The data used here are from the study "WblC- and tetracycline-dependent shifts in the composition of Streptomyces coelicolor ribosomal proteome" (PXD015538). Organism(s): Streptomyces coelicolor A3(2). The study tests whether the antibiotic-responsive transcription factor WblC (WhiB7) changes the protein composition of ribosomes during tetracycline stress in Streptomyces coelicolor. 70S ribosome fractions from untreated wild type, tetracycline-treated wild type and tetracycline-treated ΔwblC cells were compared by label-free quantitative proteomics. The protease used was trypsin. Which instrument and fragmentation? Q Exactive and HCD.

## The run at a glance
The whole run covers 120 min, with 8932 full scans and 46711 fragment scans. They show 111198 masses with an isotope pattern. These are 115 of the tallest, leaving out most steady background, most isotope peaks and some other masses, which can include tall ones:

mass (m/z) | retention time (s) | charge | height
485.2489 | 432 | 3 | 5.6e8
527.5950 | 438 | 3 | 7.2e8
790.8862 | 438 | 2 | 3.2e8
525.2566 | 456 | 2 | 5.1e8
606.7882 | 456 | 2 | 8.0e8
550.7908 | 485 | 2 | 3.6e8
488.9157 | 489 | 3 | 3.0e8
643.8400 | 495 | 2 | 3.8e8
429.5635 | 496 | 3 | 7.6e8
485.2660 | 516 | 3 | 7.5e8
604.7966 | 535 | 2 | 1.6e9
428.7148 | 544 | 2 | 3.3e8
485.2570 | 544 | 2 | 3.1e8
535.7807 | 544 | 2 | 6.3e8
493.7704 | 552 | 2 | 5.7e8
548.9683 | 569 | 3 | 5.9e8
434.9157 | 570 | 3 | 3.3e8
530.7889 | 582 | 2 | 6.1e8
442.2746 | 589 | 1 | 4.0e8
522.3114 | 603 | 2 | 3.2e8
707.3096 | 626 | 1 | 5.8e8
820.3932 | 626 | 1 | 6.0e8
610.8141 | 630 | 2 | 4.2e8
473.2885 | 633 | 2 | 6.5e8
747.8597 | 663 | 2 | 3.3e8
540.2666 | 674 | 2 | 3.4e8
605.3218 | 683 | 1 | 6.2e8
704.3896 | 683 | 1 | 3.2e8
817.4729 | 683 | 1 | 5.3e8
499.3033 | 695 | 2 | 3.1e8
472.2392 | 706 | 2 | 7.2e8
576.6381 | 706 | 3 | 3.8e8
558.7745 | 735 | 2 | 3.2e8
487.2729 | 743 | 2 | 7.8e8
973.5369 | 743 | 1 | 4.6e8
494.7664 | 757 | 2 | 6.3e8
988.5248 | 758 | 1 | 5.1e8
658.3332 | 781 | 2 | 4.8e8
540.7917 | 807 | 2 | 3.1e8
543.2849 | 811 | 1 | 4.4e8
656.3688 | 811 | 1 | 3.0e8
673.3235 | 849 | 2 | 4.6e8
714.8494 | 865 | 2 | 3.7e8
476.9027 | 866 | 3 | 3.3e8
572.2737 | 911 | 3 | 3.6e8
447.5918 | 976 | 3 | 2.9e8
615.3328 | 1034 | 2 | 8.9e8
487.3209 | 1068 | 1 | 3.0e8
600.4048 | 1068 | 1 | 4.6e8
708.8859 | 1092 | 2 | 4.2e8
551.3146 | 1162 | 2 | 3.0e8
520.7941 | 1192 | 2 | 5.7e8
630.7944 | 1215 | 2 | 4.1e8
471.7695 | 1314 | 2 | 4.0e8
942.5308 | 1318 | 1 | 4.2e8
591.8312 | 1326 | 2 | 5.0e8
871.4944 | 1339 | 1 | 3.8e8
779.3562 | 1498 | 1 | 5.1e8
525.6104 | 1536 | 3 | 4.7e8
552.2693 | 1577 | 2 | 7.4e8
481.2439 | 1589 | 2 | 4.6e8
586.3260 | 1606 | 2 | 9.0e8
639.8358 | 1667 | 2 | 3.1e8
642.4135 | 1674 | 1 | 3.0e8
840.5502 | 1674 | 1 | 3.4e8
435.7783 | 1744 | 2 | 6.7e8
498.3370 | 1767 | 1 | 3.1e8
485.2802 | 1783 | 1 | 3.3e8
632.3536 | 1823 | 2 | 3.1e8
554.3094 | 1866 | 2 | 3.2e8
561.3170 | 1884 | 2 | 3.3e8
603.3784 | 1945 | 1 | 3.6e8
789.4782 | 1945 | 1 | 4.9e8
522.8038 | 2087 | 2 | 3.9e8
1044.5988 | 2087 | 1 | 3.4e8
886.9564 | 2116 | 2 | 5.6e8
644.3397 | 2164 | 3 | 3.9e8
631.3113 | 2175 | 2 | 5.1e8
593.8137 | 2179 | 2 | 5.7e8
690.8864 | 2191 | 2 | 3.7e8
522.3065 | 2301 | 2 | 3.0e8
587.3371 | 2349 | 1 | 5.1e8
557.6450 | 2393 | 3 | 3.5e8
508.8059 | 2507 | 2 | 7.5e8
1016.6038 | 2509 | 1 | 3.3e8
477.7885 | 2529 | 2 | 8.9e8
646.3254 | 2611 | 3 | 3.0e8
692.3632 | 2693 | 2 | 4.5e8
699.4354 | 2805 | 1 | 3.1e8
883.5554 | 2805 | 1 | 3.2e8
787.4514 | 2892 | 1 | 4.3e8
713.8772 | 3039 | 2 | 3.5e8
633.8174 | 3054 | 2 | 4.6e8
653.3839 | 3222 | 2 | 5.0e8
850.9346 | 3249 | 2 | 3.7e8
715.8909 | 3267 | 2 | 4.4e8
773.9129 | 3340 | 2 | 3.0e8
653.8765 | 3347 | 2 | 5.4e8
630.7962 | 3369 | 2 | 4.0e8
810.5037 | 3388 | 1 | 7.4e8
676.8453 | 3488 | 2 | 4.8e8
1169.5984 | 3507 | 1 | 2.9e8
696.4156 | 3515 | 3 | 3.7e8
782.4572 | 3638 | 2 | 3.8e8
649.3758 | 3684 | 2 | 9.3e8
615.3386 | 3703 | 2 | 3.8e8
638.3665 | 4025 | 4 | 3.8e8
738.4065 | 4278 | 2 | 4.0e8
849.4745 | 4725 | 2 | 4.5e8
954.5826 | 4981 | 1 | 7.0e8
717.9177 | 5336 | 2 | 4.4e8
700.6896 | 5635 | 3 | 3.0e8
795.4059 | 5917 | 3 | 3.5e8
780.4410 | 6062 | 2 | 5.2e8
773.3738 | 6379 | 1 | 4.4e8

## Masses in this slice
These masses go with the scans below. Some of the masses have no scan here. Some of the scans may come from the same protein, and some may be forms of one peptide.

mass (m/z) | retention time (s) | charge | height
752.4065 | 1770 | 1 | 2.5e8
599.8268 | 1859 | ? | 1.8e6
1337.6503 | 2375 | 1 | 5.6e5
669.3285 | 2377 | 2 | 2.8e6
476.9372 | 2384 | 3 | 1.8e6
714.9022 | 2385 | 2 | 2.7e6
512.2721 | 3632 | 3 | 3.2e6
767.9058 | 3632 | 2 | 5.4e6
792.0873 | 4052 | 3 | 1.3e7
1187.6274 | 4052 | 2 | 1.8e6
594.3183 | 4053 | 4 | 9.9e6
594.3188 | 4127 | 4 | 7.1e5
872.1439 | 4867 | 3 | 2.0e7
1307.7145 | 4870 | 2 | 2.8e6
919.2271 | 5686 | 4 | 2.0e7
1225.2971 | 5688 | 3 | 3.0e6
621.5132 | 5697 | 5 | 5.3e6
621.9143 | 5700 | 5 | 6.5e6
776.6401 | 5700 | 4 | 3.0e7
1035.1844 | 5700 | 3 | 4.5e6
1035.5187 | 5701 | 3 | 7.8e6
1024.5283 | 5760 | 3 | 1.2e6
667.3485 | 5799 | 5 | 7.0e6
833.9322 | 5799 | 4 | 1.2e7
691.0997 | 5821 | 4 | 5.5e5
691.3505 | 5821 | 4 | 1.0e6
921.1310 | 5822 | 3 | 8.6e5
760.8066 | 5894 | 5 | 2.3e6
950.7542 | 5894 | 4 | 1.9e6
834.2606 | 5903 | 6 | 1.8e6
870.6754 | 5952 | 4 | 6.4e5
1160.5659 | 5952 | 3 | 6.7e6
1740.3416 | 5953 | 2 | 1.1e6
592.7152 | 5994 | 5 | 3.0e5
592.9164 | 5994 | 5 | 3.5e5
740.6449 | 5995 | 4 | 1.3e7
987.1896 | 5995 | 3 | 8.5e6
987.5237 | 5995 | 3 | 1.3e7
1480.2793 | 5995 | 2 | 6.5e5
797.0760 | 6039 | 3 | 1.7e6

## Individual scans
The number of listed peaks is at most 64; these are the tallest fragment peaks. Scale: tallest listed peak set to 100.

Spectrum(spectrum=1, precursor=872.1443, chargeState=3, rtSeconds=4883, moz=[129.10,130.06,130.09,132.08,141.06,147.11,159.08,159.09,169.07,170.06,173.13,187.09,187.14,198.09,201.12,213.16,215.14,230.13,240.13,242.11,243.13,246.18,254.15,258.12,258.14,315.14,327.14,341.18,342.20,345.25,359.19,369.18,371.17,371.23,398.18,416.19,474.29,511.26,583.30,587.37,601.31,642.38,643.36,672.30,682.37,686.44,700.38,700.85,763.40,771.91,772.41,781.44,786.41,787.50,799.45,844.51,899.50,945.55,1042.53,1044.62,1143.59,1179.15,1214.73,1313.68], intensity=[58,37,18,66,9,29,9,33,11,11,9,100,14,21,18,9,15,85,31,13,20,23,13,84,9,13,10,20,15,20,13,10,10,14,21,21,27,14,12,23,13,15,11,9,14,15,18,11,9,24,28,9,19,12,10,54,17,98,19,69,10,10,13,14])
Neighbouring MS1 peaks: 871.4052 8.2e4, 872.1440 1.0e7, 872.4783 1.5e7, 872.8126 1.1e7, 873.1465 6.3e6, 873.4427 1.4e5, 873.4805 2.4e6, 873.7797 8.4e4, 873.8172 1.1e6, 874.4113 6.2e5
Marked peaks:
147.11	y1 +K
246.18	y2 +V
345.25	y3 +V
173.13	y3^2
474.29	y4 +E
587.37	y5 +I
686.44	y6 +V
844.51	y8 +GT
945.55	y9 +T
1044.62	y10 +V
1214.73	y12 +GI
1179.15	y22^2
258.12	b2 +AW
315.14	b3 +G
416.19	b4 +T
786.41	b7 +IEK
899.50	b8 +I
700.85	b12^2
129.10	y1-18
130.09	y1-17
398.18	b4-18
511.26	b5-18
230.13	a2
141.06	int. GT-18
159.08	int. GT
187.14	int. TI-28
201.12	int. VT
213.16	int. IV
215.14	int. TI
240.13	int. EK-18
243.13	int. IE
258.14	int. EK
342.20	int. VIE
359.19	int. VTGT
371.23	int. IEK
159.09	W immonium
Best match: AWGTIEKIKEEDGIVTGTVIEVVK
Posterior probability: 99%

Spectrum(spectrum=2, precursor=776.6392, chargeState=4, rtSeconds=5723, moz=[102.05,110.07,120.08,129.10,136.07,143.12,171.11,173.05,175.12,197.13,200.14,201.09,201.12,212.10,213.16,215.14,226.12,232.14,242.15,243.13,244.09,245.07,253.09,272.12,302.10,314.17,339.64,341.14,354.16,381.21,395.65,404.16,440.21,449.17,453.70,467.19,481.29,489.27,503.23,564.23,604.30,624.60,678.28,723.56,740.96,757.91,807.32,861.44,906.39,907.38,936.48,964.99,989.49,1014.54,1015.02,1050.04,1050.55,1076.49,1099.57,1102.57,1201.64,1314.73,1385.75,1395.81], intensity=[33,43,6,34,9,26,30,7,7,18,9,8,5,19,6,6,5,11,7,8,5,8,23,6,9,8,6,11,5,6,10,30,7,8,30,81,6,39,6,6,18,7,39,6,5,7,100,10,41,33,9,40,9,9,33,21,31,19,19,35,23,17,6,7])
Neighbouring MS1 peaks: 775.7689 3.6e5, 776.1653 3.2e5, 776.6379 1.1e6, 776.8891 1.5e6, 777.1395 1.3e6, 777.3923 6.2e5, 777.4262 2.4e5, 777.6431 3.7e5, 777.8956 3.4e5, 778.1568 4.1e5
Marked peaks:
175.12	y1 +R
232.14	y2 +G
489.27	y4 +KE
604.30	y5 +D
861.44	y7 +KE
989.49	y8 +Q
1102.57	y9 +L
1201.64	y10 +V
1314.73	y11 +L
1385.75	y12 +A
757.91	y13^2 +E
936.48	y16^2 +DEI
964.99	y17^2 +G
1014.54	y18^2 +V
1050.04	y19^2 +A
1099.57	y20^2 +V
253.09	b2 +HD
467.19	b4 +VD
564.23	b5 +P
678.28	b6 +N
339.64	b6^2
807.32	b7 +E
404.16	b7^2
906.39	b8 +V
453.70	b8^2
503.23	b9^2 +V
1076.49	b10 +A
449.17	b4-18
395.65	b7-17^2
143.12	int. VA-28
171.11	int. VA
173.05	int. GD
201.09	int. EA
212.10	int. PN
213.16	int. LV
215.14	int. EI-28
242.15	int. LQ
243.13	int. EI
244.09	int. NE
245.07	int. DE
272.12	int. VGD
302.10	int. GDE
314.17	int. IEA
341.14	int. PNE
440.21	int. PNEV
102.05	E immonium
110.07	H immonium
1050.55	y19^2 isotope
Best match: HDVDPNEVVAVGDEIEALVLQKEDKEGR
Posterior probability: 99%

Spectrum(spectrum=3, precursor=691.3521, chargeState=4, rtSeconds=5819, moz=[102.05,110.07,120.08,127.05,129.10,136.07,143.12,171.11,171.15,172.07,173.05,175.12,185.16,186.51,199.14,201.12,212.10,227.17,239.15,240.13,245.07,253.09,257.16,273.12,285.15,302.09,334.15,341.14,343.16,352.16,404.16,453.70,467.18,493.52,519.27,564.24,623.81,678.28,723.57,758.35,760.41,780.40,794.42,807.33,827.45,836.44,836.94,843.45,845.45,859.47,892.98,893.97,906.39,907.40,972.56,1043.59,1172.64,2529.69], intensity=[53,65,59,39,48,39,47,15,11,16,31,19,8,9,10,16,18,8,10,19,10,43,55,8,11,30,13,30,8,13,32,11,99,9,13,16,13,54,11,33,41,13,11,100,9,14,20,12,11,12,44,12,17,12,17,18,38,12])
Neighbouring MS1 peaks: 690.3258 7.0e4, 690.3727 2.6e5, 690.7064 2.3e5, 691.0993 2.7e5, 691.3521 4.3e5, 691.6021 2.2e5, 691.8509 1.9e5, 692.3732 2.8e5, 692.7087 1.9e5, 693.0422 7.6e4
Marked peaks:
519.27	y4
760.41	y6 +LQ
859.47	y7 +V
972.56	y8 +L
1043.59	y9 +A
1172.64	y10 +E
843.45	y15^2
253.09	b2 +HD
127.05	b2^2
352.16	b3 +V
467.18	b4 +D
564.24	b5 +P
678.28	b6 +N
807.33	b7 +E
404.16	b7^2
906.39	b8 +V
453.70	b8^2
129.10	y1-18
334.15	b3-18
143.12	int. VA-28
171.11	int. VA
171.15	int. VV-28
173.05	int. GD
199.14	int. VV
212.10	int. PN
245.07	int. DE
257.16	int. QK
302.09	int. GDE
341.14	int. PNE
343.16	int. NEV
102.05	E immonium
110.07	H immonium
Best match: HDVDPNEVVAVGDEIEALVLQKEDK with an M+1 precursor
Posterior probability: 99%

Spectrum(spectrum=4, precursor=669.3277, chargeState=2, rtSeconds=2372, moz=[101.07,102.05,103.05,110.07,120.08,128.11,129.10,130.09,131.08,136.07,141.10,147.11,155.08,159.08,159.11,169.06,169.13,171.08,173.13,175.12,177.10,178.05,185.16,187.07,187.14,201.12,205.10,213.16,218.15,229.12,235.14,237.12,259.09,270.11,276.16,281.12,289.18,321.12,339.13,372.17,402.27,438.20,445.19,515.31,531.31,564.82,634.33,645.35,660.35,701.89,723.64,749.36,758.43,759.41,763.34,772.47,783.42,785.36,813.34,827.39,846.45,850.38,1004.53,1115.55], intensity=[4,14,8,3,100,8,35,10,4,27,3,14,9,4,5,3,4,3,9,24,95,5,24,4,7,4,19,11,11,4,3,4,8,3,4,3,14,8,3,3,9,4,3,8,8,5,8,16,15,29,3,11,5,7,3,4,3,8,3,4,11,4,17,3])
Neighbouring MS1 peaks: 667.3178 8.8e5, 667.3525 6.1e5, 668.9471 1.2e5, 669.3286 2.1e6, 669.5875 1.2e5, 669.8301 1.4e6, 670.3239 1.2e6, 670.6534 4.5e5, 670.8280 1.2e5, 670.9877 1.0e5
Marked peaks:
147.11	y1 +K
218.15	y2 +A
289.18	y3 +A
402.27	y4 +I
531.31	y5 +E
660.35	y6 +E
759.41	y7 +V
846.45	y8 +S
1004.53	y10 +GT
205.10	b2 +GF
129.10	y1-18
130.09	y1-17
201.12	y2-17
1115.55	y11-18
177.10	a2
131.08	int. GT-28
159.08	int. GT
169.06	int. EG-18
187.07	int. EG
229.12	int. VE
259.09	int. EE
372.17	int. EEI
445.19	int. SVEE
102.05	E immonium
120.08	F immonium
Best match: GFEGTSVEEIAAK
Posterior probability: 99%

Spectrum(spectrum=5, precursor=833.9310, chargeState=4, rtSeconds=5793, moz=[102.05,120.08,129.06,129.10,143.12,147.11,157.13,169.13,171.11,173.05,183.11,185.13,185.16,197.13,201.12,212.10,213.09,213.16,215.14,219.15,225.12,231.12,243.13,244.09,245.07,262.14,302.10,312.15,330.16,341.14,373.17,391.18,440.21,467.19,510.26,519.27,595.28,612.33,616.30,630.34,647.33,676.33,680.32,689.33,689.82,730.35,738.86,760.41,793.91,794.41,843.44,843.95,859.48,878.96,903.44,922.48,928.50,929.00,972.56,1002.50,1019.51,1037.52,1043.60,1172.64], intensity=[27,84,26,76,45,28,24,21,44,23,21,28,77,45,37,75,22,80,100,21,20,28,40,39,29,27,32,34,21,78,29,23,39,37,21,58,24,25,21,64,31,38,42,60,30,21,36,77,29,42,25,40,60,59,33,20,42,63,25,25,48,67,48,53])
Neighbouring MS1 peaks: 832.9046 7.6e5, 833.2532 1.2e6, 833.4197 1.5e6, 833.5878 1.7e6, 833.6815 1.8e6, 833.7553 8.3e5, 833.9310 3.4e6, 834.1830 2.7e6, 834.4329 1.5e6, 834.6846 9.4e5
Marked peaks:
147.11	y1 +K
262.14	y2 +D
391.18	y3 +E
519.27	y4 +K
647.33	y5 +Q
760.41	y6 +L
859.48	y7 +V
972.56	y8 +L
1043.60	y9 +A
1172.64	y10 +E
793.91	y14^2
843.44	y15^2 +V
878.96	y16^2 +A
928.50	y17^2 +V
243.13	b2 +EL
330.16	b3 +S
922.48	b8
1037.52	b9 +D
689.33	b12^2 +PNE
738.86	b13^2 +V
129.10	y1-18
373.17	y3-18
225.12	b2-18
312.15	b3-18
1019.51	b9-18
510.26	b9-18^2
616.30	b11-17^2
680.32	b12-18^2
730.35	b13-17^2
102.05	a1
215.14	a2
143.12	int. VA-28
157.13	int. AL-28
171.11	int. VA
173.05	int. GD
183.11	int. LS-18
185.13	int. AL
185.16	int. LV-28
201.12	int. LS
212.10	int. PN
213.09	int. DP
213.16	int. LV
244.09	int. NE
245.07	int. DE
302.10	int. GDE
341.14	int. PNE
440.21	int. PNEV
467.19	int. HDVD
794.41	y14^2 isotope
929.00	y17^2 isotope
Best match: ELSIKHDVDPNEVVAVGDEIEALVLQKEDK with an M+1 precursor
Posterior probability: 98%

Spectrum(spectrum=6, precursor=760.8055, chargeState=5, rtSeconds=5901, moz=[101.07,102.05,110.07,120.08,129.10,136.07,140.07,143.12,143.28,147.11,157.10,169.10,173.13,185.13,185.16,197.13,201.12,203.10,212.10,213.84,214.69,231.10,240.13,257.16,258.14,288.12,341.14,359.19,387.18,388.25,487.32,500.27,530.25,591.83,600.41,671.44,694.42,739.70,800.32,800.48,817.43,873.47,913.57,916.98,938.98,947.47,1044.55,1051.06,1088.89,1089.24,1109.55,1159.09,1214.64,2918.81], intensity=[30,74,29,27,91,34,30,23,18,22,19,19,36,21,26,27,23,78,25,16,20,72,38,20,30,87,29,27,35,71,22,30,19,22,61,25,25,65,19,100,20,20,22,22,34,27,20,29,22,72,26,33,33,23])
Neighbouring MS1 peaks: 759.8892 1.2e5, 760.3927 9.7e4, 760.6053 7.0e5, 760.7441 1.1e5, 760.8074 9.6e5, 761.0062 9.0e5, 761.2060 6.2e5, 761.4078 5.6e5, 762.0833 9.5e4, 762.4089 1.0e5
Marked peaks:
147.11	y1 +K
388.25	y3 +LQ
487.32	y4 +V
600.41	y5 +L
671.44	y6 +A
800.48	y7 +E
913.57	y8 +I
1214.64	y11 +GDE
231.10	b2 +TE
288.12	b3 +G
387.18	b4 +V
500.27	b5 +I
938.98	b17^2
1044.55	b19^2 +PN
739.70	b20^3 +E
129.10	y1-18
257.16	y2-18
258.14	y2-17
203.10	a2
359.19	a4
157.10	int. GV
173.13	int. LS-28
185.13	int. AL
201.12	int. LS
212.10	int. PN
341.14	int. PNE
101.07	Q immonium
102.05	E immonium
110.07	H immonium
Best match: TEGVIPSRELSIKHDVDPNEVVAVGDEIEALVLQK with an M+1 precursor
Posterior probability: 50%
Runners-up: TEGVIPSRELSIKHDVDPN(+0.98)EVVAVGDEIEALVLQK, 40%
Either deamidation, or the instrument picked a heavier isotope.

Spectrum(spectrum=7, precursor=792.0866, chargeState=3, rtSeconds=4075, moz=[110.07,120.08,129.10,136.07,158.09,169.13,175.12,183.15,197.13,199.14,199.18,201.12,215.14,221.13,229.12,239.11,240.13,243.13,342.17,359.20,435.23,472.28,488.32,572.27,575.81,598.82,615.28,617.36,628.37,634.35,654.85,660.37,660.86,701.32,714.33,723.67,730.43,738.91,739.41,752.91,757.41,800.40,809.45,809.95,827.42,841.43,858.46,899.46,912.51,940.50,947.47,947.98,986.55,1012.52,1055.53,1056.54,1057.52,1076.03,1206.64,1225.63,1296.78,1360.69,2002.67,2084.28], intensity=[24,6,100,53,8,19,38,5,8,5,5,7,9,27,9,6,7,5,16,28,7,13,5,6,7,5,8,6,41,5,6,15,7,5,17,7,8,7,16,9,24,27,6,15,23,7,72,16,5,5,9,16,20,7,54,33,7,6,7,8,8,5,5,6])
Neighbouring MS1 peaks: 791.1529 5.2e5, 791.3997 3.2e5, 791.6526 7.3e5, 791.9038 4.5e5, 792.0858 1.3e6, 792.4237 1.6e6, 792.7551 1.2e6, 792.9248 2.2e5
Marked peaks:
175.12	y1 +R
359.20	y3 +PS
472.28	y4 +I
628.37	y6 +GV
757.41	y7 +E
858.46	y8 +T
986.55	y9 +K
1206.64	y11 +GY
660.37	y12^2 +I
714.33	b6
827.42	b7 +L
940.50	b8 +L
1055.53	b9 +D
1225.63	b11 +IG
158.09	y1-17
342.17	y3-17
739.41	y7-18
841.43	y8-17
912.51	a8
201.12	int. EV-28
229.12	int. EV
136.07	Y immonium
Best match: VDRDEVLLDIGYKTEGVIPSR
Posterior probability: 99%

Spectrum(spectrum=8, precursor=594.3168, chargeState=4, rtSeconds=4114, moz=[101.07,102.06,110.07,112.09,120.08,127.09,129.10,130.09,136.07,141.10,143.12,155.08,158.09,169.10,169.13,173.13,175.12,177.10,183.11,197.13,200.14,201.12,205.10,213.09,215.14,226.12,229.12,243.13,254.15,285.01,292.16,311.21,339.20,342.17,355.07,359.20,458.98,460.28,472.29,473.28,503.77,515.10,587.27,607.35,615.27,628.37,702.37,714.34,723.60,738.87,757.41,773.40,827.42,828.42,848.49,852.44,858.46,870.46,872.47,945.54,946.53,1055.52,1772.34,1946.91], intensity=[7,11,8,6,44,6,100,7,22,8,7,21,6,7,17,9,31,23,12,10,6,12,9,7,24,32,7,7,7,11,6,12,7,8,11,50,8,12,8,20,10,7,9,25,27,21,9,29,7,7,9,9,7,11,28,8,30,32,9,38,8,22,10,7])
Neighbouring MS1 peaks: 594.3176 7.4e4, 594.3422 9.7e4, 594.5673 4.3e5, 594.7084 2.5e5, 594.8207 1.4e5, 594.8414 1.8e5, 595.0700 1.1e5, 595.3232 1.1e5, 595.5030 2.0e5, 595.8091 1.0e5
Same neutral mass as scan 7, in a different charge state. Shared peaks include scan 7's b7, b9, y1, y3, y4, y6, y7 and y8.
Marked peaks:
175.12	y1 +R
359.20	y3 +PS
472.29	y4 +I
628.37	y6 +GV
757.41	y7 +E
858.46	y8 +T
615.27	b5
714.34	b6 +V
827.42	b7 +L
1055.52	b9 +LD
158.09	y1-17
342.17	y3-17
177.10	b3-18^2
587.27	a5
102.06	E immonium
112.09	R-17 immonium
136.07	Y immonium
Best match: VDRDEVLLDIGYKTEGVIPSR
Posterior probability: 99%

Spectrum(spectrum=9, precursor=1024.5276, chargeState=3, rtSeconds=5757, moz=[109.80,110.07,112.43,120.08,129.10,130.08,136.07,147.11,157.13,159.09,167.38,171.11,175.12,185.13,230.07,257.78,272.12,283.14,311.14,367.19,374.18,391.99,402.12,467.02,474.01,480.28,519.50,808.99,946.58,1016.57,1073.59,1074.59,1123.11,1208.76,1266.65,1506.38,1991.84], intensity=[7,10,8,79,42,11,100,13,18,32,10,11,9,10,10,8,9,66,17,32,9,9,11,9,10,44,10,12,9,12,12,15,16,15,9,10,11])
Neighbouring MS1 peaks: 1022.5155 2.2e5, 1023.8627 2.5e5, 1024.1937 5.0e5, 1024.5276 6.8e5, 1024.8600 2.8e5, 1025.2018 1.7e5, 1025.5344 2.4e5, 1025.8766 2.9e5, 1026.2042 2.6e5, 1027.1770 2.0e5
Marked peaks:
147.11	y1 +K
367.19	y3 +GY
480.28	y4 +I
1073.59	y19^2
1123.11	y20^2 +V
311.14	b2 +YF
129.10	y1-18
130.08	y1-17
283.14	a2
171.11	int. IG
230.07	int. ND
272.12	int. VDG
402.12	int. NDGD
120.08	F immonium
136.07	Y immonium
Best match: YFNDGDIVDGVIVKVDRDEVLLDIGYK with an M+2 precursor
Posterior probability: 60%
Runners-up: other, 40%

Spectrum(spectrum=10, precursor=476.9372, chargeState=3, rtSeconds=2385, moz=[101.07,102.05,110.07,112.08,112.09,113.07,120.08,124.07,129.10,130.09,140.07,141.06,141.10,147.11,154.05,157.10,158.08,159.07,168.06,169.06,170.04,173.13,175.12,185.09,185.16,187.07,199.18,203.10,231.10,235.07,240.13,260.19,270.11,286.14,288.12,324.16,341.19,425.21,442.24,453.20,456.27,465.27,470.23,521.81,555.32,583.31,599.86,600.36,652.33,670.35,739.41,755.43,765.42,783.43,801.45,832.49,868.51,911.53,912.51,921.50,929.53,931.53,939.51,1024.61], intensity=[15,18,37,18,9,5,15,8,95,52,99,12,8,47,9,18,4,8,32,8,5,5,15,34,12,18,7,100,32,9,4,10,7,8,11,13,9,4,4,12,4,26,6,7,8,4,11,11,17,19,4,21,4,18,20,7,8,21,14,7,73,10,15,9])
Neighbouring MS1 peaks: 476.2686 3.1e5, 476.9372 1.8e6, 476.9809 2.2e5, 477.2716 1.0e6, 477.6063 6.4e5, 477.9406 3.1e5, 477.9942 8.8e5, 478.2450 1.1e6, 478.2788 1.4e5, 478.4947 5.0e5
Marked peaks:
147.11	y1 +K
260.19	y2 +I
832.49	y7
929.53	y8 +P
465.27	y8^2
521.81	y9^2 +I
599.86	y11^2 +GV
231.10	b2 +TE
288.12	b3 +G
129.10	y1-18
130.09	y1-17
911.53	y8-18
912.51	y8-17
456.27	y8-18^2
1024.61	y9-18
270.11	b3-18
203.10	a2
286.14	int. EGV
470.23	int. PSRE
583.31	int. PSREL
670.35	int. PSRELS
102.05	E immonium
112.09	R-17 immonium
600.36	y11^2 isotope
Best match: TEGVIPSRELSIK
Posterior probability: 99%

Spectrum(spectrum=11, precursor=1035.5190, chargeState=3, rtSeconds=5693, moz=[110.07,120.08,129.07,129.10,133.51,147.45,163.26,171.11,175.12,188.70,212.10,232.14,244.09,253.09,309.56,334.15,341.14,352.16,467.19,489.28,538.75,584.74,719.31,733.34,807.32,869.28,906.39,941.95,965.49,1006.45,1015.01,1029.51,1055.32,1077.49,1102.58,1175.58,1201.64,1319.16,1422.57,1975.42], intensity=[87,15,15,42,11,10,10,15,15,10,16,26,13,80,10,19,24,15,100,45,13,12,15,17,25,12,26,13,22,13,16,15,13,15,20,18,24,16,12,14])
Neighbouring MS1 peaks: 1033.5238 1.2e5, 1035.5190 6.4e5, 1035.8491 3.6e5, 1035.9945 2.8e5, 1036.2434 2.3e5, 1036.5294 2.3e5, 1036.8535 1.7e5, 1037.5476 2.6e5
Marked peaks:
175.12	y1 +R
232.14	y2 +G
489.28	y4 +KE
733.34	y6 +ED
1102.58	y9 +LQK
1201.64	y10 +V
253.09	b2 +HD
352.16	b3 +V
467.19	b4 +D
807.32	b7 +PNE
906.39	b8 +V
538.75	b10^2 +VA
334.15	b3-18
1029.51	p-17^3
171.11	int. VA
212.10	int. PN
244.09	int. NE
341.14	int. PNE
110.07	H immonium
Best match: HDVDPNEVVAVGDEIEALVLQKEDKEGR with an M+1 precursor
Posterior probability: 90%

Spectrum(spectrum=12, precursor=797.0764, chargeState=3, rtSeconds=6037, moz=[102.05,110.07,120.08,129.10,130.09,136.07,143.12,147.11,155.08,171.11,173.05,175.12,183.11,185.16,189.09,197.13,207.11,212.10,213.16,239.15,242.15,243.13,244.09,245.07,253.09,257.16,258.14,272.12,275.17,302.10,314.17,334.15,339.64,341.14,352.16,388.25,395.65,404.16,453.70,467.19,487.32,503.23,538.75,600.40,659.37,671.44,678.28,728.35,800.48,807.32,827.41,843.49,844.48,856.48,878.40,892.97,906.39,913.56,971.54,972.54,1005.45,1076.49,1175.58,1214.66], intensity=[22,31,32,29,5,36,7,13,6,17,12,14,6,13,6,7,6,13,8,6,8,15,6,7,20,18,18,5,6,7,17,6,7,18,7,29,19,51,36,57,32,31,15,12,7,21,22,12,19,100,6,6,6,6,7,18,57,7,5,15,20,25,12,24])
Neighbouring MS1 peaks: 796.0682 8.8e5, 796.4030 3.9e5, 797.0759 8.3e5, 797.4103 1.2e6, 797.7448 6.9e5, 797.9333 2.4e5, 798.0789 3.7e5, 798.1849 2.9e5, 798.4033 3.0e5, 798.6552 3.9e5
Against scan 2, this peptide measures about 714.32 Da lighter. Recurring here: that scan's b6, b6^2, b7, b7^2, b8, b8^2, b9^2 and b10. Shifted by that mass: scan 2's y7 to 147.11 (y1 here), y8 to 275.17 (y2 here), y9 to 388.25 (y3 here), y10 to 487.32 (y4 here), y11 to 600.40 (y5 here).
Marked peaks:
147.11	y1 +K
275.17	y2 +Q
388.25	y3 +L
487.32	y4 +V
600.40	y5 +L
671.44	y6 +A
800.48	y7 +E
913.56	y8 +I
1214.66	y11 +GDE
856.48	y16^2
253.09	b2 +HD
352.16	b3 +V
467.19	b4 +D
678.28	b6 +PN
339.64	b6^2
807.32	b7 +E
404.16	b7^2
906.39	b8 +V
453.70	b8^2
1005.45	b9 +V
503.23	b9^2
1076.49	b10 +A
538.75	b10^2
129.10	y1-18
130.09	y1-17
257.16	y2-18
258.14	y2-17
334.15	b3-18
395.65	b7-17^2
878.40	a8
143.12	int. VA-28
171.11	int. VA
173.05	int. GD
185.16	int. LV-28
212.10	int. PN
213.16	int. LV
242.15	int. LQ
243.13	int. EI
244.09	int. NE
245.07	int. DE
272.12	int. VGD
302.10	int. GDE
314.17	int. IEA
341.14	int. PNE
102.05	E immonium
110.07	H immonium
Best match: HDVDPNEVVAVGDEIEALVLQK
Posterior probability: 99%

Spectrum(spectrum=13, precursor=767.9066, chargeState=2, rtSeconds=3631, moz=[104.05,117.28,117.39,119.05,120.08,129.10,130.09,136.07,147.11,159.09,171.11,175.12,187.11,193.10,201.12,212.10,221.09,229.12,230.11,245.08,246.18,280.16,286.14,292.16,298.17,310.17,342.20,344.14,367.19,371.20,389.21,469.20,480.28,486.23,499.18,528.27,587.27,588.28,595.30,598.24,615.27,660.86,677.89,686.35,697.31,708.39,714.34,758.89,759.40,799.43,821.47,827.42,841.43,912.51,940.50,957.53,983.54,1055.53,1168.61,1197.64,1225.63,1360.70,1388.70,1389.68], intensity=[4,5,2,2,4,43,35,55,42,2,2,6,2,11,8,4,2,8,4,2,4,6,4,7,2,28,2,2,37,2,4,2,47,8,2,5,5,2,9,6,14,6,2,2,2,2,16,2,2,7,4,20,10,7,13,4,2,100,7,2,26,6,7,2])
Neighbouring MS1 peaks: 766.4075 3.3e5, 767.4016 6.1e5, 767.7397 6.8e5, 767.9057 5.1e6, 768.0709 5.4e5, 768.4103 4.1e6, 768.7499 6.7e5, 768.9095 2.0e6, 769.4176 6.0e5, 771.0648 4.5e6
Compared with scan 7, the neutral mass is about 839.44 Da lighter. The peaks in common include scan 7's b6, b7, b8, b9 and b11. Moved by the same mass: scan 7's y9 to 147.11 (y1 here).
Marked peaks:
147.11	y1 +K
310.17	y2 +Y
367.19	y3 +G
480.28	y4 +I
595.30	y5 +D
708.39	y6 +L
821.47	y7 +L
660.86	y11^2
371.20	b3 +VDR
486.23	b4 +D
615.27	b5 +E
714.34	b6 +V
827.42	b7 +L
940.50	b8 +L
1055.53	b9 +D
528.27	b9^2
1168.61	b10 +I
1225.63	b11 +G
1388.70	b12 +Y
129.10	y1-18
130.09	y1-17
292.16	y2-18
469.20	b4-17
598.24	b5-17
697.31	b6-17
187.11	a2
587.27	a5
799.43	a7
912.51	a8
1197.64	a11
1360.70	a12
759.40	p-17^2
171.11	int. IG
193.10	int. GY-28
201.12	int. EV-28
221.09	int. GY
229.12	int. EV
245.08	int. DE
286.14	int. DIG
342.20	int. EVL
344.14	int. DEV
136.07	Y immonium
Best match: VDRDEVLLDIGYK
Posterior probability: 99%

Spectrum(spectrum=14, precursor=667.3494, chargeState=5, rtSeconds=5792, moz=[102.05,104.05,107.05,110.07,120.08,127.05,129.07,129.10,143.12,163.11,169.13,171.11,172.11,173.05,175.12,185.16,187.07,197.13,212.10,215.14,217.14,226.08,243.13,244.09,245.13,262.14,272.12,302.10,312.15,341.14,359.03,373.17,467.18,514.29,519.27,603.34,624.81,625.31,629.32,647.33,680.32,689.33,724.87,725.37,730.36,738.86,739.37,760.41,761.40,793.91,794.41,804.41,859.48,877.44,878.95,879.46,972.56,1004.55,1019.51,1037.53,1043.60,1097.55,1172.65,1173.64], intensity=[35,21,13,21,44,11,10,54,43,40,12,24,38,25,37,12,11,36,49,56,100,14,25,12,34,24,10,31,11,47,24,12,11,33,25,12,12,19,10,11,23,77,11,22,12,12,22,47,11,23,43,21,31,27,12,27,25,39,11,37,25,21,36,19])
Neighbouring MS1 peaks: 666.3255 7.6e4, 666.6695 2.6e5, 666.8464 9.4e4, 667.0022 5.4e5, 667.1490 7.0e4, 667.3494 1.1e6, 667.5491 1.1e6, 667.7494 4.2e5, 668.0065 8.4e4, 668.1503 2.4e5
Marked peaks:
262.14	y2 +DK
519.27	y4 +KE
647.33	y5 +Q
760.41	y6 +L
859.48	y7 +V
972.56	y8 +L
1043.60	y9 +A
1172.65	y10 +E
793.91	y14^2
878.95	y16^2 +AV
243.13	b2 +EL
1037.53	b9
624.81	b11^2 +PN
689.33	b12^2 +E
738.86	b13^2 +V
129.10	y1-18
373.17	y3-18
629.32	y5-18
312.15	b3-18
1019.51	b9-18
680.32	b12-18^2
730.36	b13-17^2
102.05	a1
215.14	a2
272.12	int. VGD
302.10	int. GDE
341.14	int. PNE
467.18	int. HDVD
110.07	H immonium
625.31	b11^2 isotope
739.37	b13^2 isotope
794.41	y14^2 isotope
879.46	y16^2 isotope
Best match: ELSIKHDVDPNEVVAVGDEIEALVLQKEDK with an M+1 precursor
Posterior probability: 99%

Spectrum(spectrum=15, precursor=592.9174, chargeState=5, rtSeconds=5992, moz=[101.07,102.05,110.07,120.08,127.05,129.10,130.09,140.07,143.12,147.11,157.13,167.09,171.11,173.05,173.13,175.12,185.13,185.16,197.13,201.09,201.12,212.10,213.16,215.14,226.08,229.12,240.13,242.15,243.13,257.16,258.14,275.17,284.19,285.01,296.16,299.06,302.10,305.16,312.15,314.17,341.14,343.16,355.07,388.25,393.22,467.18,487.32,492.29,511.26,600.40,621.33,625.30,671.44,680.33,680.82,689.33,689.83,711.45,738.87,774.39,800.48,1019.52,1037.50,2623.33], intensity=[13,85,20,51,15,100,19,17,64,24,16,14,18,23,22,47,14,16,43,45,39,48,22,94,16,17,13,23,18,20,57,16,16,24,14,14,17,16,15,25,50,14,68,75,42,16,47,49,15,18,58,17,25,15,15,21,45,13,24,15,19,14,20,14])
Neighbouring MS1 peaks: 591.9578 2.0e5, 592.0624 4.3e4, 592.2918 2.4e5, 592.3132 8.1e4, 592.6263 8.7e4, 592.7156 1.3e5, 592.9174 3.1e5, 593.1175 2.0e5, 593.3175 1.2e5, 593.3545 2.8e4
Marked peaks:
147.11	y1 +K
275.17	y2 +Q
388.25	y3 +L
487.32	y4 +V
600.40	y5 +L
671.44	y6 +A
800.48	y7 +E
1019.52	y19^2
243.13	b2 +EL
689.33	b12^2
738.87	b13^2 +V
129.10	y1-18
130.09	y1-17
257.16	y2-18
258.14	y2-17
312.15	b3-18
680.33	b12-18^2
680.82	b12-17^2
102.05	a1
215.14	a2
284.19	int. ALV
296.16	int. IEA-18
302.10	int. GDE
314.17	int. IEA
341.14	int. PNE
343.16	int. NEV
467.18	int. HDVD
101.07	Q immonium
110.07	H immonium
689.83	b12^2 isotope
Best match: ELSIKHDVDPNEVVAVGDEIEALVLQK with an M+1 precursor
Posterior probability: 90%

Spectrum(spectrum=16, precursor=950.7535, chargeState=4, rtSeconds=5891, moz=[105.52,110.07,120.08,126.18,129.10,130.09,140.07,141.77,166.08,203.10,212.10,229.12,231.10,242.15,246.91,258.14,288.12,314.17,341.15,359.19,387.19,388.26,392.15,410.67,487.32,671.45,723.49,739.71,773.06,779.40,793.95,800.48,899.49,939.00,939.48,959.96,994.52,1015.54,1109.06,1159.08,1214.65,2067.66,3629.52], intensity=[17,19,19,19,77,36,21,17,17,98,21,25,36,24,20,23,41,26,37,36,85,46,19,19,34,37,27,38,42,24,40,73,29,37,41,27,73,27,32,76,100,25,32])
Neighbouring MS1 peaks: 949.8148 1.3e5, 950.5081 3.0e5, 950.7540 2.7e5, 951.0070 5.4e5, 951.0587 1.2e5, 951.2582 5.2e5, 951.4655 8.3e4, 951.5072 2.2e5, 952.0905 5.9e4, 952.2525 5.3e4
Marked peaks:
388.26	y3 +LQK
487.32	y4 +V
671.45	y6 +AL
800.48	y7 +E
1214.65	y11
231.10	b2 +TE
288.12	b3 +G
387.19	b4 +V
939.00	b17^2
1109.06	b20^2 +PNE
739.71	b20^3
129.10	y1-18
130.09	y1-17
258.14	y2-17
203.10	a2
212.10	int. PN
229.12	int. EV
242.15	int. LQ
314.17	int. IEA
341.15	int. PNE
110.07	H immonium
Best match: TEGVIPSRELSIKHDVDPNEVVAVGDEIEALVLQK with an M+1 precursor
Posterior probability: 85%
Runners-up: other, 15%

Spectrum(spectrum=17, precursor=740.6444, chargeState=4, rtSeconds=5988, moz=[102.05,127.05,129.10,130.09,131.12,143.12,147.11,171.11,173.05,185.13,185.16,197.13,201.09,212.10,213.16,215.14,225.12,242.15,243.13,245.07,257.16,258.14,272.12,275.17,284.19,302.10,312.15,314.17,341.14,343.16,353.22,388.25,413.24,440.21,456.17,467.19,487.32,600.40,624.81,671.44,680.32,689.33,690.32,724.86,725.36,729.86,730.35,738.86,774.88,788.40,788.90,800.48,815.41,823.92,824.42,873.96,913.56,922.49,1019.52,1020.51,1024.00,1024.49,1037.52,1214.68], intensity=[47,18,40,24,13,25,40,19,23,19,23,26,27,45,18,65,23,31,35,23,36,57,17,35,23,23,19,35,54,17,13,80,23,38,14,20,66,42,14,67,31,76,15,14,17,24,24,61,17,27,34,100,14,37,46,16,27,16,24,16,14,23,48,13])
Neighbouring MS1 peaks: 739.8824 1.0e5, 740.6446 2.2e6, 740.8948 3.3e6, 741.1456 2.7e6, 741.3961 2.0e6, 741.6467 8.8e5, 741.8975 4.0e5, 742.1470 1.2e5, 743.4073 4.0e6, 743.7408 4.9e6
Relative to scan 12, this peptide measures about 570.34 Da heavier. Shared peaks include that scan's y1, y2, y3, y4, y5, y6, y7 and y8. Moved by the same mass, divided by the ion's charge: scan 12's b3 to 922.49 (b8 here), b4 to 1037.52 (b9 here), b6^2 to 624.81 (b11^2 here), b7^2 to 689.33 (b12^2 here), b8^2 to 738.86 (b13^2 here).
Marked peaks:
147.11	y1 +K
275.17	y2 +Q
388.25	y3 +L
487.32	y4 +V
600.40	y5 +L
671.44	y6 +A
800.48	y7 +E
913.56	y8 +I
243.13	b2 +EL
922.49	b8
1037.52	b9 +D
624.81	b11^2 +PN
689.33	b12^2 +E
738.86	b13^2 +V
788.40	b14^2 +V
823.92	b15^2 +A
1024.00	b19^2
129.10	y1-18
130.09	y1-17
257.16	y2-18
258.14	y2-17
225.12	b2-18
312.15	b3-18
1019.52	b9-18
680.32	b12-18^2
729.86	b13-18^2
730.35	b13-17^2
102.05	a1
215.14	a2
143.12	int. VA-28
171.11	int. VA
173.05	int. GD
185.13	int. AL
185.16	int. LV-28
201.09	int. EA
212.10	int. PN
213.16	int. LV
242.15	int. LQ
245.07	int. DE
272.12	int. VGD
284.19	int. ALV
302.10	int. GDE
314.17	int. IEA
341.14	int. PNE
343.16	int. NEV
413.24	int. EALV
440.21	int. PNEV
456.17	int. DPNE
467.19	int. HDVD
788.90	b14^2 isotope
824.42	b15^2 isotope
Best match: ELSIKHDVDPNEVVAVGDEIEALVLQK
Posterior probability: 99%

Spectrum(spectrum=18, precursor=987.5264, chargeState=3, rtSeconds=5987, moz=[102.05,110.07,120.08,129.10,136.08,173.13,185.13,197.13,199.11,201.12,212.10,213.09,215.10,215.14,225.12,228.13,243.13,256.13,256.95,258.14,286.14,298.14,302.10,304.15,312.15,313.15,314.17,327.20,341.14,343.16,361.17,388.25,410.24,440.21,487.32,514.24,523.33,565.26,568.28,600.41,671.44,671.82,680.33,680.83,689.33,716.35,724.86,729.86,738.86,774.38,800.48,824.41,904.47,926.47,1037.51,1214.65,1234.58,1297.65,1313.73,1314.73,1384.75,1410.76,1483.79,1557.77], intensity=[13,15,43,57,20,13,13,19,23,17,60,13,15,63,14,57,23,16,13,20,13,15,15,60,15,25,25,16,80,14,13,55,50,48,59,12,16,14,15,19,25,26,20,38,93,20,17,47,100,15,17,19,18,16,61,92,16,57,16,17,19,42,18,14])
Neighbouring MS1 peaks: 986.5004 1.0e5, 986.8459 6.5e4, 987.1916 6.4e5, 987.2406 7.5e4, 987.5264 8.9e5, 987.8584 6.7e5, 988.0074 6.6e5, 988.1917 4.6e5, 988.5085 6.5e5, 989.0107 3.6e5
Marked peaks:
388.25	y3 +LQK
487.32	y4 +V
600.41	y5 +L
671.44	y6 +A
800.48	y7 +E
1214.65	y11
1313.73	y12 +V
1384.75	y13 +A
1483.79	y14 +V
243.13	b2 +EL
1037.51	b9
689.33	b12^2 +PNE
738.86	b13^2 +V
129.10	y1-18
258.14	y2-17
225.12	b2-18
312.15	b3-18
904.47	b8-18
680.33	b12-18^2
729.86	b13-18^2
1557.77	b14-18
102.05	a1
215.14	a2
173.13	int. LS-28
185.13	int. AL
201.12	int. LS
212.10	int. PN
213.09	int. DP
215.10	int. DV
228.13	int. AVG
302.10	int. GDE
314.17	int. IEA
327.20	int. VAVG
341.14	int. PNE
343.16	int. NEV
440.21	int. PNEV
110.07	H immonium
680.83	b12-18^2 isotope
1314.73	y12 isotope
Best match: ELSIKHDVDPNEVVAVGDEIEALVLQK with an M+1 precursor
Posterior probability: 90%

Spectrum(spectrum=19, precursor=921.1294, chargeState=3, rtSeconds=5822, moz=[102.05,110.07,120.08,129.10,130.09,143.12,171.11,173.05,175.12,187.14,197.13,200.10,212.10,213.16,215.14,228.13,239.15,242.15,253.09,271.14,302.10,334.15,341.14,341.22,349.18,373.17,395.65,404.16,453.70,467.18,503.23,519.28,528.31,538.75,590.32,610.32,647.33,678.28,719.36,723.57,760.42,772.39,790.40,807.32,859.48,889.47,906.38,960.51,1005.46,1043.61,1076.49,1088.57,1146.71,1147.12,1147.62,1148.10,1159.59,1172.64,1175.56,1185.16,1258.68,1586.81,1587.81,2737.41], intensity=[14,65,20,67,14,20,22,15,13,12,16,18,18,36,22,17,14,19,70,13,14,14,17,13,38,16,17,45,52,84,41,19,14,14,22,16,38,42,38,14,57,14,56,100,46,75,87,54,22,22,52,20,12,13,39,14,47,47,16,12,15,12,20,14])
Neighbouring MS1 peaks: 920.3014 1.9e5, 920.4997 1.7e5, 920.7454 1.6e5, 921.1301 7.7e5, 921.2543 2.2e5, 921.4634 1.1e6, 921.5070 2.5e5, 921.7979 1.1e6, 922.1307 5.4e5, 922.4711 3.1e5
Against scan 2, the neutral mass is about 342.16 Da lighter. Shared peaks include that scan's b4, b6, b7, b7^2, b8, b8^2, b9^2 and b10. Shifted by that mass: that scan's y7 to 519.28 (y4 here), y8 to 647.33 (y5 here), y9 to 760.42 (y6 here), y10 to 859.48 (y7 here), y12 to 1043.61 (y9 here).
Marked peaks:
519.28	y4
647.33	y5 +Q
760.42	y6 +L
859.48	y7 +V
1043.61	y9 +AL
1172.64	y10 +E
1586.81	y14
1148.10	y21^2
253.09	b2 +HD
467.18	b4 +VD
678.28	b6 +PN
807.32	b7 +E
404.16	b7^2
906.38	b8 +V
453.70	b8^2
1005.46	b9 +V
503.23	b9^2
1076.49	b10 +A
538.75	b10^2
1175.56	b11 +V
129.10	y1-18
130.09	y1-17
373.17	y3-18
334.15	b3-18
395.65	b7-17^2
143.12	int. VA-28
171.11	int. VA
173.05	int. GD
212.10	int. PN
213.16	int. LV
228.13	int. AVG
242.15	int. LQ
302.10	int. GDE
341.14	int. PNE
341.22	int. VLQ
610.32	int. PNEVVA
102.05	E immonium
110.07	H immonium
1587.81	y14 isotope
Best match: HDVDPNEVVAVGDEIEALVLQKEDK
Posterior probability: 99%

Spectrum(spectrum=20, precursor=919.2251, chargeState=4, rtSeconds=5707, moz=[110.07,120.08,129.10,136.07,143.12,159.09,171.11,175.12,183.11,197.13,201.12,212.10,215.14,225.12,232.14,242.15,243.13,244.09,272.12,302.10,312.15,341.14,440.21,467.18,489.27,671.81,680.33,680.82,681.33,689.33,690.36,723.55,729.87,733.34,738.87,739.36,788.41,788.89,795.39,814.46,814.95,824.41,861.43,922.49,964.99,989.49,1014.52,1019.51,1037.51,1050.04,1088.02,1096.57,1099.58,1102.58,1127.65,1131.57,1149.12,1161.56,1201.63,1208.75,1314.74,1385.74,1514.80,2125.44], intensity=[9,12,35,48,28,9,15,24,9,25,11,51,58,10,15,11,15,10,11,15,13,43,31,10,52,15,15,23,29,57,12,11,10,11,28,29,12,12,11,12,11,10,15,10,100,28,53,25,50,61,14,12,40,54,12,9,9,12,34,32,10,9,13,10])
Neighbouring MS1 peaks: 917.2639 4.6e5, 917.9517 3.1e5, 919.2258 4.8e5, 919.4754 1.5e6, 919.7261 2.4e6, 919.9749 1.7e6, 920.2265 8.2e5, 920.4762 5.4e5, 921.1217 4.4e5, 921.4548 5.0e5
Compared with scan 2, the neutral mass is about 570.34 Da heavier. Recurring here: scan 2's y9, y10, y11, y12, y17^2, y18^2, y19^2 and y20^2. Shifted by that mass, divided by the ion's charge: scan 2's b4 to 1037.51 (b9 here), b7^2 to 689.33 (b12^2 here), b8^2 to 738.87 (b13^2 here), b9^2 to 788.41 (b14^2 here).
Marked peaks:
175.12	y1 +R
232.14	y2 +G
489.27	y4 +KE
733.34	y6 +ED
861.43	y7 +K
989.49	y8 +Q
1102.58	y9 +L
1201.63	y10 +V
1314.74	y11 +L
1385.74	y12 +A
1514.80	y13 +E
814.46	y14^2 +I
964.99	y17^2 +GDE
1014.52	y18^2 +V
1050.04	y19^2 +A
1099.58	y20^2 +V
1149.12	y21^2 +V
243.13	b2 +EL
922.49	b8
1037.51	b9 +D
689.33	b12^2 +PNE
738.87	b13^2 +V
788.41	b14^2 +V
225.12	b2-18
312.15	b3-18
1019.51	b9-18
680.33	b12-18^2
680.82	b12-17^2
729.87	b13-18^2
215.14	a2
143.12	int. VA-28
171.11	int. VA
183.11	int. LS-18
201.12	int. LS
212.10	int. PN
242.15	int. LQ
244.09	int. NE
272.12	int. VGD
302.10	int. GDE
341.14	int. PNE
440.21	int. PNEV
467.18	int. HDVD
110.07	H immonium
681.33	b12-17^2 isotope
739.36	b13^2 isotope
Best match: ELSIKHDVDPNEVVAVGDEIEALVLQKEDKEGR
Posterior probability: 99%

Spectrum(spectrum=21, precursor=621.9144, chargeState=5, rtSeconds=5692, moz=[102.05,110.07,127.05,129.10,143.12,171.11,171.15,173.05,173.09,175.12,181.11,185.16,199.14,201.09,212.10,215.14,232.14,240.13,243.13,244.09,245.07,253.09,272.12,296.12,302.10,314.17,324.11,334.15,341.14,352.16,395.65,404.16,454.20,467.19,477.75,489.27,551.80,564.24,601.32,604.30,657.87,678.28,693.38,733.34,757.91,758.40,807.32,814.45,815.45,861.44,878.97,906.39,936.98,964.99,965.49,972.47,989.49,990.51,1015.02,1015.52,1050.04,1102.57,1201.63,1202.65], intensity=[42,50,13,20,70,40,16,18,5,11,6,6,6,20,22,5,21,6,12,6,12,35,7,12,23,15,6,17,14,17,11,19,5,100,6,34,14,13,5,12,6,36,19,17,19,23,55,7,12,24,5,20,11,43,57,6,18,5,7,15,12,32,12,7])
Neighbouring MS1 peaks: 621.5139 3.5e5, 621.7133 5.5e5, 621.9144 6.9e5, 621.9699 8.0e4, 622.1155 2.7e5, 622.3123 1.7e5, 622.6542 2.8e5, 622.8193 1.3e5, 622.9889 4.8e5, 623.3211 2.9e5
Marked peaks:
175.12	y1 +R
232.14	y2 +G
489.27	y4 +KE
604.30	y5 +D
733.34	y6 +E
861.44	y7 +K
989.49	y8 +Q
1102.57	y9 +L
551.80	y9^2
1201.63	y10 +V
601.32	y10^2
657.87	y11^2 +L
693.38	y12^2 +A
757.91	y13^2 +E
814.45	y14^2 +I
878.97	y15^2 +E
964.99	y17^2 +GD
1050.04	y19^2 +AV
253.09	b2 +HD
127.05	b2^2
352.16	b3 +V
467.19	b4 +D
564.24	b5 +P
678.28	b6 +N
807.32	b7 +E
404.16	b7^2
906.39	b8 +V
972.47	y8-17
334.15	b3-18
395.65	b7-17^2
143.12	int. VA-28
171.11	int. VA
171.15	int. VV-28
173.05	int. GD
173.09	int. EA-28
199.14	int. VV
201.09	int. EA
212.10	int. PN
215.14	int. EI-28
243.13	int. EI
244.09	int. NE
245.07	int. DE
272.12	int. VGD
302.10	int. GDE
314.17	int. IEA
341.14	int. PNE
102.05	E immonium
110.07	H immonium
758.40	y13^2 isotope
965.49	y17^2 isotope
Best match: HDVDPNEVVAVGDEIEALVLQKEDKEGR with an M+2 precursor
Posterior probability: 99%

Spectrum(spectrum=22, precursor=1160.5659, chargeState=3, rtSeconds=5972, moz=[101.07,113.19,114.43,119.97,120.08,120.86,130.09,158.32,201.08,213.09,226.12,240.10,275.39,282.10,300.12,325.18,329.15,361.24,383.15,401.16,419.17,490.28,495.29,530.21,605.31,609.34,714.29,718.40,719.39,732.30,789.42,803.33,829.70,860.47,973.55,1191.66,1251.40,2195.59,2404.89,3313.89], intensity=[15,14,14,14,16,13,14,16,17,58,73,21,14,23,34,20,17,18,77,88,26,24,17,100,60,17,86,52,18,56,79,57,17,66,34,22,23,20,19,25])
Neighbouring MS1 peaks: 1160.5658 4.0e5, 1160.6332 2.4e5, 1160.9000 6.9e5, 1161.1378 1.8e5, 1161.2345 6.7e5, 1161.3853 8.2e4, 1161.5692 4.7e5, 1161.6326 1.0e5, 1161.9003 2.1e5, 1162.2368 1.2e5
Marked peaks:
361.24	y3 +TIK
490.28	y4 +E
605.31	y5 +D
718.40	y6 +I
789.42	y7 +A
860.47	y8 +A
973.55	y9 +L
1191.66	y11 +AF
419.17	b4
130.09	y1-17
213.09	b2-18
300.12	b3-18
401.16	b4-18
530.21	b5-18
732.30	b7-18
803.33	b8-18
226.12	int. PQ
325.18	int. PQV
101.07	Q immonium
120.08	F immonium
Best match: (+42.01)-TSSTETTATTPQVAVNDIGNEEAFLAAIDETIK
Posterior probability: 90%

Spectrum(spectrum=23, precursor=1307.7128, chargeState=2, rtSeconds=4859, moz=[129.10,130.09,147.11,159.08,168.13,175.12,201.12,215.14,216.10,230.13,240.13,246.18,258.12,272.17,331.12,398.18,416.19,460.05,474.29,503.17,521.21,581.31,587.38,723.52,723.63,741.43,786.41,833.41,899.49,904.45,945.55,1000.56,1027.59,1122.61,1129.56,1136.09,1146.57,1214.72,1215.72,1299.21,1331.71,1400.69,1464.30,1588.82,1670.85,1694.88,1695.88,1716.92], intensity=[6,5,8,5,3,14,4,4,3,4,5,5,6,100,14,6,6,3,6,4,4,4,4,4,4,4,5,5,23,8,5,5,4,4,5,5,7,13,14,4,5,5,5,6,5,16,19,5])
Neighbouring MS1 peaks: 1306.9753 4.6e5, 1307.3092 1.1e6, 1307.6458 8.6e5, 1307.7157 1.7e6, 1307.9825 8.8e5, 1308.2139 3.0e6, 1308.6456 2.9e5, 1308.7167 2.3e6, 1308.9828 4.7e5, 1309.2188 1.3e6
The same neutral mass as scan 1, at another charge and at about the same time. Recurring here: scan 1's b7, b8, y1, y2, y4, y5, y9 and y12.
Marked peaks:
147.11	y1 +K
246.18	y2 +V
474.29	y4 +EV
587.38	y5 +I
945.55	y9
1214.72	y12 +GIV
258.12	b2 +AW
416.19	b4 +GT
786.41	b7 +IEK
899.49	b8 +I
1027.59	b9 +K
1400.69	b12 +EED
129.10	y1-18
130.09	y1-17
398.18	b4-18
230.13	a2
1299.21	p-17^2
1215.72	y12 isotope
Best match: AWGTIEKIKEEDGIVTGTVIEVVK
Posterior probability: 90%

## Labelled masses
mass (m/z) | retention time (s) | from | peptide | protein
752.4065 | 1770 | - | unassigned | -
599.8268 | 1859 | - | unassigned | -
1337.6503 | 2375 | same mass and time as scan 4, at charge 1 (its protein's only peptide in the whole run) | GFEGTSVEEIAAK | TetR-family transcriptional regulator (Q9K3T5) (rests on one peptide)
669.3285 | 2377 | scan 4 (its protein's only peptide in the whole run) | GFEGTSVEEIAAK | TetR-family transcriptional regulator (Q9K3T5) (rests on one peptide)
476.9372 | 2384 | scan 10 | TEGVIPSRELSIK | rpsA
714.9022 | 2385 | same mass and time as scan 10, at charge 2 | TEGVIPSRELSIK | rpsA
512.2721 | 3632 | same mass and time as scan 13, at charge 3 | VDRDEVLLDIGYK | rpsA
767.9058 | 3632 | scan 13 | VDRDEVLLDIGYK | rpsA
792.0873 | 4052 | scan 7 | VDRDEVLLDIGYKTEGVIPSR | rpsA
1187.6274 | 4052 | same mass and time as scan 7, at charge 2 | VDRDEVLLDIGYKTEGVIPSR | rpsA
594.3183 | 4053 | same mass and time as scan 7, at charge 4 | VDRDEVLLDIGYKTEGVIPSR | rpsA
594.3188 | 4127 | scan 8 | VDRDEVLLDIGYKTEGVIPSR | rpsA
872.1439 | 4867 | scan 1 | AWGTIEKIKEEDGIVTGTVIEVVK | rpsA
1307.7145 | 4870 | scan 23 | AWGTIEKIKEEDGIVTGTVIEVVK | rpsA
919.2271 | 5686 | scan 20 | ELSIKHDVDPNEVVAVGDEIEALVLQKEDKEGR | rpsA
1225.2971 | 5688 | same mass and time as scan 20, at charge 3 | ELSIKHDVDPNEVVAVGDEIEALVLQKEDKEGR | rpsA
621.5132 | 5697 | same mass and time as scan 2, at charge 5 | HDVDPNEVVAVGDEIEALVLQKEDKEGR | rpsA
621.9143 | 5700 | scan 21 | HDVDPNEVVAVGDEIEALVLQKEDKEGR with an M+2 precursor | rpsA
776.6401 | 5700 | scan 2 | HDVDPNEVVAVGDEIEALVLQKEDKEGR | rpsA
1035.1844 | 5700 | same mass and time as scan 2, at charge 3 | HDVDPNEVVAVGDEIEALVLQKEDKEGR | rpsA
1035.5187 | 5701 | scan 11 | HDVDPNEVVAVGDEIEALVLQKEDKEGR with an M+1 precursor | rpsA
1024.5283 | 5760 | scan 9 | YFNDGDIVDGVIVKVDRDEVLLDIGYK with an M+2 precursor (uncertain) | rpsA, if the peptide is right
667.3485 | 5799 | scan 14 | ELSIKHDVDPNEVVAVGDEIEALVLQKEDK with an M+1 precursor | rpsA
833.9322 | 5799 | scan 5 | ELSIKHDVDPNEVVAVGDEIEALVLQKEDK with an M+1 precursor | rpsA
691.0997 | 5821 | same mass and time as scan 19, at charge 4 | HDVDPNEVVAVGDEIEALVLQKEDK | rpsA
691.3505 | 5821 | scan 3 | HDVDPNEVVAVGDEIEALVLQKEDK with an M+1 precursor | rpsA
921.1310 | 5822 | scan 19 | HDVDPNEVVAVGDEIEALVLQKEDK | rpsA
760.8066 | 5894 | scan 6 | TEGVIPSRELSIKHDVDPNEVVAVGDEIEALVLQK with an M+1 precursor (uncertain) | rpsA
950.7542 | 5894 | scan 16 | TEGVIPSRELSIKHDVDPNEVVAVGDEIEALVLQK with an M+1 precursor | rpsA
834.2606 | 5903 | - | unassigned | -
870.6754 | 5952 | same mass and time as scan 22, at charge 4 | (+42.01)-TSSTETTATTPQVAVNDIGNEEAFLAAIDETIK | rpsA
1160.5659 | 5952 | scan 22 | (+42.01)-TSSTETTATTPQVAVNDIGNEEAFLAAIDETIK | rpsA
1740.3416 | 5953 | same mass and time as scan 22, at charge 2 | (+42.01)-TSSTETTATTPQVAVNDIGNEEAFLAAIDETIK | rpsA
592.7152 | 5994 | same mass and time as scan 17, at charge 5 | ELSIKHDVDPNEVVAVGDEIEALVLQK | rpsA
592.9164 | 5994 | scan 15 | ELSIKHDVDPNEVVAVGDEIEALVLQK with an M+1 precursor | rpsA
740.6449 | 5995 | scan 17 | ELSIKHDVDPNEVVAVGDEIEALVLQK | rpsA
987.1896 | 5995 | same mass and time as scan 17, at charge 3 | ELSIKHDVDPNEVVAVGDEIEALVLQK | rpsA
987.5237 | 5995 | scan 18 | ELSIKHDVDPNEVVAVGDEIEALVLQK with an M+1 precursor | rpsA
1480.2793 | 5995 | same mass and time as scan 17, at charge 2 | ELSIKHDVDPNEVVAVGDEIEALVLQK | rpsA
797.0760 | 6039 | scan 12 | HDVDPNEVVAVGDEIEALVLQK | rpsA

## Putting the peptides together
- Scans 1, 2, 3, 5, 6, 7, 8, 10, 11, 12, 13, 14, 15, 16, 17, 18, 19, 20, 21, 22 and 23: 12 peptides of Small ribosomal subunit protein bS1 (rpsA, Q9S2K5). These scans cover residues 2-34, 49-102 and 115-138 of its 502 residues. Scan 9 may belong here too.